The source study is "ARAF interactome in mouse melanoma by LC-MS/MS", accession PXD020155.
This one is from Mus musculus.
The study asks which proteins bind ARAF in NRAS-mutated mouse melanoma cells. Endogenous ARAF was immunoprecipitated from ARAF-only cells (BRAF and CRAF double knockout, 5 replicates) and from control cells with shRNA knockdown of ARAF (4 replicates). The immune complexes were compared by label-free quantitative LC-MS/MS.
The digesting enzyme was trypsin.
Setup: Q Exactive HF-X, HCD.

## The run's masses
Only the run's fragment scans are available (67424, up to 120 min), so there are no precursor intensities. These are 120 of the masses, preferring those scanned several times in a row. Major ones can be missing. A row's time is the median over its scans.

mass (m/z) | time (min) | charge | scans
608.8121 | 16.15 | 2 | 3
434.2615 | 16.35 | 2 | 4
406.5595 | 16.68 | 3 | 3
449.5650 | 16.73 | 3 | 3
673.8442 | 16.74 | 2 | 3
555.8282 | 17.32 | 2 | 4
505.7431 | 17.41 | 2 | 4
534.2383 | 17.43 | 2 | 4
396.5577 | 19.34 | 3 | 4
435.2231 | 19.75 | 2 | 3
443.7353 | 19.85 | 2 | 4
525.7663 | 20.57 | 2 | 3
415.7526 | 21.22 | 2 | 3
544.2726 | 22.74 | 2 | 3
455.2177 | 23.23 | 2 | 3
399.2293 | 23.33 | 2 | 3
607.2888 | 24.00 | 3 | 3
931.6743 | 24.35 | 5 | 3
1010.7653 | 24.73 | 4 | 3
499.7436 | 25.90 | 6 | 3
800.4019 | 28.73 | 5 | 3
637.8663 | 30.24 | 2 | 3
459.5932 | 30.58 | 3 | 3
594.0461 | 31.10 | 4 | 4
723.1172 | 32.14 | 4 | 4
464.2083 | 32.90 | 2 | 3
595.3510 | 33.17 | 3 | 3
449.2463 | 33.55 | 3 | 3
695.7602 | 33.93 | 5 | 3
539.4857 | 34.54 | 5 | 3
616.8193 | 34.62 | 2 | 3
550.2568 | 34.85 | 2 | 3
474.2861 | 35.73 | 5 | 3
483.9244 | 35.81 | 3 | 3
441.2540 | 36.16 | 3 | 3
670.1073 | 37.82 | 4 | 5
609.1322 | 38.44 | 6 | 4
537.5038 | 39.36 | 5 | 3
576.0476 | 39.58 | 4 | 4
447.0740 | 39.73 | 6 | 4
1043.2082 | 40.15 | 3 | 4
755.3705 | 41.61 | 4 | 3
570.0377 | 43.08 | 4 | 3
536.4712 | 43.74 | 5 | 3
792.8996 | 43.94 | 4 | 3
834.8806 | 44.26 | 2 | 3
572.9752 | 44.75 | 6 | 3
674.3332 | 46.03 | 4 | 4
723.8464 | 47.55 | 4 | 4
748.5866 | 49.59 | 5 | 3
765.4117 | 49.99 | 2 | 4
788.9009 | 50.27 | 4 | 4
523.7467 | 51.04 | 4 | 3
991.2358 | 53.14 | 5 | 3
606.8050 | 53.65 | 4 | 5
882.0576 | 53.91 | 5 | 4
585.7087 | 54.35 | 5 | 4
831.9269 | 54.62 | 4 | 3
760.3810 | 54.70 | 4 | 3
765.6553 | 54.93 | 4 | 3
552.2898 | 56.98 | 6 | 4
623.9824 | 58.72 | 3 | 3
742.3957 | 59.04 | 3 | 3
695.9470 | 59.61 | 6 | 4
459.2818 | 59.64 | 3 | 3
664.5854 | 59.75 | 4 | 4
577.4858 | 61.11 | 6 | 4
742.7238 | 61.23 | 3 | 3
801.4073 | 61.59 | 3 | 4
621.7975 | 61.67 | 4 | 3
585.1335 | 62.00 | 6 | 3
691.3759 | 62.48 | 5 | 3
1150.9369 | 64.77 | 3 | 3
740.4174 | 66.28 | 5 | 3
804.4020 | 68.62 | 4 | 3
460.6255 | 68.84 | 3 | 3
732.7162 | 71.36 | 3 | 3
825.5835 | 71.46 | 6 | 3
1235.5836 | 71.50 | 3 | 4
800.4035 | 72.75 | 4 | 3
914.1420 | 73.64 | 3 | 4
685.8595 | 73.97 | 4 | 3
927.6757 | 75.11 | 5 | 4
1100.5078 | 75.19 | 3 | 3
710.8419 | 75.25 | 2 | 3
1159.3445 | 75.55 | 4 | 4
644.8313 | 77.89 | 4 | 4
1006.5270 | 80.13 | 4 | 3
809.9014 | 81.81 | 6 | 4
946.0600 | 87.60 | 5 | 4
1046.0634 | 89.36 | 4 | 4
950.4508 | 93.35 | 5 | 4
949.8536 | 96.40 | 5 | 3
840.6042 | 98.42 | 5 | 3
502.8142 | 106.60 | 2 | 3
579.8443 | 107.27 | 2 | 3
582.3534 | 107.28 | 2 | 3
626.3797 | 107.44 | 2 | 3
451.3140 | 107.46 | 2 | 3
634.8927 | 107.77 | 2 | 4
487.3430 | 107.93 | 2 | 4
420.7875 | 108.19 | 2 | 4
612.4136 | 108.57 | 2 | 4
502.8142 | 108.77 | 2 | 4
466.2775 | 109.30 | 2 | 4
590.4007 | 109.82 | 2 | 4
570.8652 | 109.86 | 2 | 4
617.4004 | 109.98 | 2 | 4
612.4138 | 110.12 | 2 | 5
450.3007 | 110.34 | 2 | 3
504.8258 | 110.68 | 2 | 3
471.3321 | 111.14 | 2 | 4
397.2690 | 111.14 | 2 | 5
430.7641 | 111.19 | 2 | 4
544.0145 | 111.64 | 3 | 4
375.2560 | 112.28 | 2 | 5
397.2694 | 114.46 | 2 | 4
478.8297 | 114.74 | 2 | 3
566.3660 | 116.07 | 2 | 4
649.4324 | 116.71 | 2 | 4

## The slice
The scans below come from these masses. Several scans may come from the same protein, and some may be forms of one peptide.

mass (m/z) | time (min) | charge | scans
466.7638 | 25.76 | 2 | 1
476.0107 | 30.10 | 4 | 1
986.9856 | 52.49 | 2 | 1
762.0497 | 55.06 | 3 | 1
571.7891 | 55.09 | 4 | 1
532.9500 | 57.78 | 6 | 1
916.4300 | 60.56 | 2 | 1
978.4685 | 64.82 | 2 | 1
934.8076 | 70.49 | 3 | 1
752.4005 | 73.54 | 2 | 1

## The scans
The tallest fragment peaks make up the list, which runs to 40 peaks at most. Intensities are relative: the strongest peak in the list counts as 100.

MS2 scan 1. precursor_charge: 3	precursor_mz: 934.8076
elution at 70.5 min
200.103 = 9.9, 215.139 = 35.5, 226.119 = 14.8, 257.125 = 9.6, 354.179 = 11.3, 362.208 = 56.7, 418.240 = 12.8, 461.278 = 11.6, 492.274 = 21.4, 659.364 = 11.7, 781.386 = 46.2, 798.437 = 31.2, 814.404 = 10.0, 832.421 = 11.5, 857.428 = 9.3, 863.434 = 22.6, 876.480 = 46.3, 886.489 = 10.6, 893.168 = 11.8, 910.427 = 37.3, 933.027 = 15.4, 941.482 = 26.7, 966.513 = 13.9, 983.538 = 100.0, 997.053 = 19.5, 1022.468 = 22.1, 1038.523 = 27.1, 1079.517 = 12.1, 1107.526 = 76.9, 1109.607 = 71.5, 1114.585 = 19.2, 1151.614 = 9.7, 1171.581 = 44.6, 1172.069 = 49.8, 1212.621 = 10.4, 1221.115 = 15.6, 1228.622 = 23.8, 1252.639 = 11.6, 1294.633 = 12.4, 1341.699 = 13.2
Annotated peaks:
418.240 y4
781.386 y7
910.427 y8
1038.523 y9
1151.614 y10
1252.639 y11
1022.468 y18++
1107.526 y20++
1171.581 y21++
1221.115 y22++
814.404 y22+++
1294.633 y23++
863.434 y23+++
215.139 b2
362.208 b3
461.278 b4
Candidate: TLFVKGLSEDTTEETLKESFEGSVR
Confidence in the match: 90%

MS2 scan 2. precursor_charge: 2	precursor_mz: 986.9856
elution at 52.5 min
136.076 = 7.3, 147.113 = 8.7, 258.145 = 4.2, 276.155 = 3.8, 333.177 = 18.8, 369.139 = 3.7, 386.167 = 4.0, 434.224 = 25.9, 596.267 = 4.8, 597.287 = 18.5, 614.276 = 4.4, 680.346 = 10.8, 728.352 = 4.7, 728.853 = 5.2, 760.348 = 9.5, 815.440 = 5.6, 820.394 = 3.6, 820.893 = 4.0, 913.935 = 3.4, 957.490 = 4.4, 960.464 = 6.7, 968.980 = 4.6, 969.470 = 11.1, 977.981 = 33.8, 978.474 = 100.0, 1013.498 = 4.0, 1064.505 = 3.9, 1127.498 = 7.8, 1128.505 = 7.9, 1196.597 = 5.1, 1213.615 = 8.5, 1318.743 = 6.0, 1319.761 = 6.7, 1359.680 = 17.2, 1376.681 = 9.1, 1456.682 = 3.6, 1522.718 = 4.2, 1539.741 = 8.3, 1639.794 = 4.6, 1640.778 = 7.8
Annotated peaks:
147.113 y1
276.155 y2
333.177 y3
434.224 y4
597.287 y5
760.348 y6
960.464 y8
1359.680 y12
680.346 y12++
386.167 b4
614.276 b6
1013.498 b10
1213.615 b12
1376.681 b13
1539.741 b14
1640.778 b15
820.893 b15++
913.935 b17++
258.145 y2-H2O
728.853 y13-H2O++
369.139 b4-NH3
596.267 b6-H2O
1196.597 b12-NH3
1522.718 b14-NH3
977.981 p-H2O++
978.474 p-NH3++
136.076 immonium Y
Candidate: QGAEIDGRSVSLYYTGEK
Confidence in the match: 99%

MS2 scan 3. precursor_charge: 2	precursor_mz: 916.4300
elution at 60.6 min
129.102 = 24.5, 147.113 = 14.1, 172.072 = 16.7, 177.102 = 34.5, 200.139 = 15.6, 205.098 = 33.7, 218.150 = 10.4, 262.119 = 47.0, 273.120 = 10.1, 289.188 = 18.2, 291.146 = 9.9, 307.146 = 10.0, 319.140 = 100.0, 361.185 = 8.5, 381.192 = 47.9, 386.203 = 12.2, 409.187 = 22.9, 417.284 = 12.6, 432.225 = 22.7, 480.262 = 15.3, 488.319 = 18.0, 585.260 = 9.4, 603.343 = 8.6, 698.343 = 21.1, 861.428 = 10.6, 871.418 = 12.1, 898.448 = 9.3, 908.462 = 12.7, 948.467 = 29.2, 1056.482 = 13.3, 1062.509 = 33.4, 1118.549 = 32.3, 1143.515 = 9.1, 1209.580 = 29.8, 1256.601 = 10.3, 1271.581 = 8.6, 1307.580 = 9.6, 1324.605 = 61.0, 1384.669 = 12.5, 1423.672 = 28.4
Annotated peaks:
147.113 y1
218.150 y2
289.188 y3
417.284 y4
488.319 y5
603.343 y6
861.428 y8
948.467 y9
1062.509 y10
1209.580 y11
1324.605 y12
1423.672 y13
205.098 b2
262.119 b3
409.187 b4
129.102 y1-H2O
200.139 y2-H2O
1307.580 y12-NH3
177.102 a2
381.192 a4
386.203 int DAKA
Candidate: GFGFVDFNSEEDAKAAK
Confidence in the match: 99%

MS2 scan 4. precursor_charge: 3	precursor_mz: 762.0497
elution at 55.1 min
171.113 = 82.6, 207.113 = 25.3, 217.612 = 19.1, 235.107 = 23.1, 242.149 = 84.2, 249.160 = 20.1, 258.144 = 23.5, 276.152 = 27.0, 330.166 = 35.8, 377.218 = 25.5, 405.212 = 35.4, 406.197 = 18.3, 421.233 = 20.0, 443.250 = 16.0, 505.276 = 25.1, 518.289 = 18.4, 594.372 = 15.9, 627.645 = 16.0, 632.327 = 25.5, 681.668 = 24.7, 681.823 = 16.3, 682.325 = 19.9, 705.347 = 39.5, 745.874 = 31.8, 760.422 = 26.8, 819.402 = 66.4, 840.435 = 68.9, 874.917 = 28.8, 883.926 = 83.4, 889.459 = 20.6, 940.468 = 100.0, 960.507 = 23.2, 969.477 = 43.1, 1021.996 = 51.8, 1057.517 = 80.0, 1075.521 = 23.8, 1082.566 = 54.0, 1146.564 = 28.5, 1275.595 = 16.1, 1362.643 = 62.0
Annotated peaks:
276.152 y2
632.327 y5
760.422 y6
889.459 y7
960.507 y8
1075.521 y9
1146.564 y10
1275.595 y11
1362.643 y12
681.823 y12++
745.874 y13++
819.402 y14++
1021.996 y17++
681.668 y17+++
1057.517 y18++
705.347 y18+++
171.113 b2
242.149 b3
405.212 b4
518.289 b5
505.276 b9++
883.926 b16++
940.468 b17++
258.144 y2-H2O
874.917 b16-H2O++
377.218 a4
207.113 int AY-CO
235.107 int AY
406.197 int YIE
682.325 y12++ isotope
Candidate: GIAYIEFKSEADAEKNLEEK
Confidence in the match: 99%

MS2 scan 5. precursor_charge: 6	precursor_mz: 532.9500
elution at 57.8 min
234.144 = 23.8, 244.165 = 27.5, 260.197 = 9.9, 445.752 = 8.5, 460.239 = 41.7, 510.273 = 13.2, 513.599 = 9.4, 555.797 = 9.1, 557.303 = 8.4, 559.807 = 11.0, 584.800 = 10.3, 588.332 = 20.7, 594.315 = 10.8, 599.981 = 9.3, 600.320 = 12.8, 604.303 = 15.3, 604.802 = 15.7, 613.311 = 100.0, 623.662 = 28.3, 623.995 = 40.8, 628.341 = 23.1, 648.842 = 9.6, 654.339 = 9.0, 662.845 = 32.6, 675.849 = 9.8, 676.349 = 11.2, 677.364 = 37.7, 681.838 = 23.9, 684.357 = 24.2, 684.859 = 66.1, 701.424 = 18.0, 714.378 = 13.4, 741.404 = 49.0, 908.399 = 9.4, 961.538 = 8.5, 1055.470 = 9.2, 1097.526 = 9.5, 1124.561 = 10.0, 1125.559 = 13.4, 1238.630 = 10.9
Annotated peaks:
234.144 y2
460.239 y4
588.332 y5
701.424 y6
714.378 y12++
599.981 y15+++
623.662 y16+++
555.797 b9++
613.311 b10++
662.845 b11++
604.303 b10-H2O++
604.802 b10-NH3++
600.320 y15+++ isotope
623.995 y16+++ isotope
Candidate: KDRKPLQEDDVAEIQHAEEFLIKPESK
Confidence in the match: 90%

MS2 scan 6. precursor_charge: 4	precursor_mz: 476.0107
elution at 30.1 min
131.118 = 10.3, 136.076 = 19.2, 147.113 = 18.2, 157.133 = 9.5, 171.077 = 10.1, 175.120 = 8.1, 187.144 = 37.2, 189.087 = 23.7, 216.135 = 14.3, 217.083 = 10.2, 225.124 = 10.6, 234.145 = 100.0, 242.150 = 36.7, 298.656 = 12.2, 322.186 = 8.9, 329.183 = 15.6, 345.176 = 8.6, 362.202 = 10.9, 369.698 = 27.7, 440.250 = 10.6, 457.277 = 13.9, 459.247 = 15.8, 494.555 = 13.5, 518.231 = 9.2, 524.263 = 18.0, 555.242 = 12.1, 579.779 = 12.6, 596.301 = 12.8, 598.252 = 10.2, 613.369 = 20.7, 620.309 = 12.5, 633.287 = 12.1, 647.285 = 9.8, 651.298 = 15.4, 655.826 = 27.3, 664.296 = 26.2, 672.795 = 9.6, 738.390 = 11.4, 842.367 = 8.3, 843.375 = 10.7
Annotated peaks:
147.113 y1
234.145 y2
524.263 y10++
613.369 b5
216.135 y2-H2O
579.779 y11-NH3++
187.144 a2
Candidate: TIRLELQGSNSRSQPSK
Confidence in the match: 80%
Runners-up: TIRLELQGSNSRSPQSK (confidence 5%)
The peaks leave doubt about the order of one residue pair.

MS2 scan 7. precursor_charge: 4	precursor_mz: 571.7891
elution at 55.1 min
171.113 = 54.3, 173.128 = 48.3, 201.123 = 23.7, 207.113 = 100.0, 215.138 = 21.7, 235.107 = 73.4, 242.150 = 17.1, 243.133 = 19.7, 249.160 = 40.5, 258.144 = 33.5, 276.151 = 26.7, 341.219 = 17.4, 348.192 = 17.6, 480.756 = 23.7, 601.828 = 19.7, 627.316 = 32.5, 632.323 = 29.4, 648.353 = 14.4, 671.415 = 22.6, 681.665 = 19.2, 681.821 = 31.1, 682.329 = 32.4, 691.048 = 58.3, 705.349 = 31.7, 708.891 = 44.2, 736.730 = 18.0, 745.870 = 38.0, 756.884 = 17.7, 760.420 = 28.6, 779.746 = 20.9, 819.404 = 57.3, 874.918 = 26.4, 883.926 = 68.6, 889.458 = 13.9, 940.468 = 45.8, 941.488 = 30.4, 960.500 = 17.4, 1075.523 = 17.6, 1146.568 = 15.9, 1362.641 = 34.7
The same neutral mass as scan 4, in a different charge state and at about the same time. The peaks in common include scan 4's y9, y10, y12, y12++, y13++, y14++, y17+++ and y18+++.
Annotated peaks:
276.151 y2
632.323 y5
760.420 y6
889.458 y7
960.500 y8
480.756 y8++
1075.523 y9
1146.568 y10
1362.641 y12
681.821 y12++
745.870 y13++
819.404 y14++
681.665 y17+++
705.349 y18+++
171.113 b2
242.150 b3
883.926 b16++
940.468 b17++
627.316 b17+++
258.144 y2-H2O
874.918 b16-H2O++
207.113 int AY-CO
215.138 int IE-CO
235.107 int AY
243.133 int IE
348.192 int IAY
682.329 y12++ isotope
Candidate: GIAYIEFKSEADAEKNLEEK
Confidence in the match: 99%

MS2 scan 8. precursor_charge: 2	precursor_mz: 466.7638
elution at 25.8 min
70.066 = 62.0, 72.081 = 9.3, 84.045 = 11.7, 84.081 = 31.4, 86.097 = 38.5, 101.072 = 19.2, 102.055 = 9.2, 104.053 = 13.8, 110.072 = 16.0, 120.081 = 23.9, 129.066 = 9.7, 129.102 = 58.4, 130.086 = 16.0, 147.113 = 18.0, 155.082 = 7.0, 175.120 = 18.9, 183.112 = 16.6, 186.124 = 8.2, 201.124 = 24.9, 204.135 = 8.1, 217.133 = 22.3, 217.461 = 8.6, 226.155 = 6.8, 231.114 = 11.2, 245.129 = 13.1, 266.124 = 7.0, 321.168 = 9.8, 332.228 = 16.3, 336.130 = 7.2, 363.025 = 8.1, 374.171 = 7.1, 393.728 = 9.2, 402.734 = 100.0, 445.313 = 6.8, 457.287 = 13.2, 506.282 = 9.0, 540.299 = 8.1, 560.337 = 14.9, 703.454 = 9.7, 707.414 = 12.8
Annotated peaks:
147.113 y1
204.135 y2
332.228 y3
560.337 y5
707.414 y6
402.734 y7++
129.066 b2
129.102 y1-H2O
130.086 y1-NH3
186.124 y2-H2O
393.728 y7-H2O++
101.072 a2
217.133 int PF-CO
245.129 int PF
374.171 int PFE
70.066 immonium P
72.081 immonium V
84.045 immonium E-H2O
84.081 immonium K-NH3
102.055 immonium E
120.081 immonium F
Candidate: GAPFEVKGK
Confidence in the match: 99%

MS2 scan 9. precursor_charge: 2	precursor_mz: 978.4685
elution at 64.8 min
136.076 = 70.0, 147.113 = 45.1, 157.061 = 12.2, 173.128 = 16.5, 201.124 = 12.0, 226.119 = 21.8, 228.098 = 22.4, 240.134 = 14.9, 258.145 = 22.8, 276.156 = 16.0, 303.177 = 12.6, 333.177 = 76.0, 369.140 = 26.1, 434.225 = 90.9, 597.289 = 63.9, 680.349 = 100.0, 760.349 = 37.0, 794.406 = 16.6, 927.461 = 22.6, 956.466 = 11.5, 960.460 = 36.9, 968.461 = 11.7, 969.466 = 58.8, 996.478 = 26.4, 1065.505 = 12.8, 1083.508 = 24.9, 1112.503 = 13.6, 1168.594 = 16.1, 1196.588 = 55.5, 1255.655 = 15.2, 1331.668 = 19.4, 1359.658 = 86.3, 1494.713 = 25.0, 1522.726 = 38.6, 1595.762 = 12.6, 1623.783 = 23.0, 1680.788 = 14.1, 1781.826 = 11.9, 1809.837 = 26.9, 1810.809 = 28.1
Relative to scan 2, the neutral mass is about 17.03 Da lighter. Shared peaks include scan 2's y1, y2, y3, y4, y5, y6, y8 and y12++. Shifted by that mass: that scan's b4 to 369.140, b10 to 996.478, b12 to 1196.588, b13 to 1359.658, b14 to 1522.726.
Annotated peaks:
147.113 y1
276.156 y2
333.177 y3
434.225 y4
597.289 y5
760.349 y6
960.460 y8
680.349 y12++
794.406 y14++
369.140 b4
996.478 b10
1083.508 b11
1196.588 b12
1359.658 b13
1522.726 b14
1623.783 b15
1680.788 b16
1809.837 b17
258.145 y2-H2O
1065.505 b11-H2O
1168.594 a12
1331.668 a13
1595.762 a15
1781.826 a17
969.466 p-H2O++
173.128 int SL-CO
201.124 int SL
136.076 immonium Y
Candidate: [-17.0265]-QGAEIDGRSVSLYYTGEK
Confidence in the match: 99%

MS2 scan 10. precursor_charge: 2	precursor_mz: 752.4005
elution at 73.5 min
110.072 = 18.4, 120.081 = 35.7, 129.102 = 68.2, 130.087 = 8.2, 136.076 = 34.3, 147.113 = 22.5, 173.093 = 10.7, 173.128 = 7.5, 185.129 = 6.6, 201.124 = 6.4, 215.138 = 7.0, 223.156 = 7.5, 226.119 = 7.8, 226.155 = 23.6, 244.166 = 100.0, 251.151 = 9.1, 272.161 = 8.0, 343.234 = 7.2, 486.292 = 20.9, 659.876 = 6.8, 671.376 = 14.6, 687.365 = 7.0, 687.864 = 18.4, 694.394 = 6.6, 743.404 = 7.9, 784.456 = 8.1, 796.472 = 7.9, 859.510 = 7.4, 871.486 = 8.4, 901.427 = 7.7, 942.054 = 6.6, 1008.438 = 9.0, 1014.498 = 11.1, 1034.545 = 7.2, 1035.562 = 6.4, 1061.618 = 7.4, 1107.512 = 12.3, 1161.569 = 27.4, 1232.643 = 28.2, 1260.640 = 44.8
Annotated peaks:
147.113 y1
244.166 y2
343.234 y3
1014.498 b9
1161.569 b10
1260.640 b11
129.102 y1-H2O
130.087 y1-NH3
226.155 y2-H2O
1232.643 a11
743.404 p-H2O++
120.081 immonium F
Candidate: ADVSAWRDLFVPK
Confidence in the match: 90%

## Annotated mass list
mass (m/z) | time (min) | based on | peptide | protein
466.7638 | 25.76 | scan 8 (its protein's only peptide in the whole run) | GAPFEVKGK | Aimp1 (rests on one peptide)
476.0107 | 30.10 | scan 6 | TIRLELQGSNSRSQPSK (uncertain) | Ncl, if the peptide is right
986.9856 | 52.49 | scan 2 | QGAEIDGRSVSLYYTGEK | Ncl
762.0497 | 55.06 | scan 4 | GIAYIEFKSEADAEKNLEEK | Ncl
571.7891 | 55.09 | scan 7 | GIAYIEFKSEADAEKNLEEK | Ncl
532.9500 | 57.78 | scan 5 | KDRKPLQEDDVAEIQHAEEFLIKPESK | Dkc1
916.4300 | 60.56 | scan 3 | GFGFVDFNSEEDAKAAK | Ncl
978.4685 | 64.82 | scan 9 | [-17.0265]-QGAEIDGRSVSLYYTGEK | Ncl
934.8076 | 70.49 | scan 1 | TLFVKGLSEDTTEETLKESFEGSVR | Ncl
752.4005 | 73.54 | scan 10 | ADVSAWRDLFVPK | Ddx24

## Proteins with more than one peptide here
- Scans 1, 2, 3, 4, 7 and 9: 4 peptides of Nucleolin (Ncl, P09405). These scans cover residues 432-469, 570-594 and 608-624 of its 707 residues. Scan 6 may belong here too.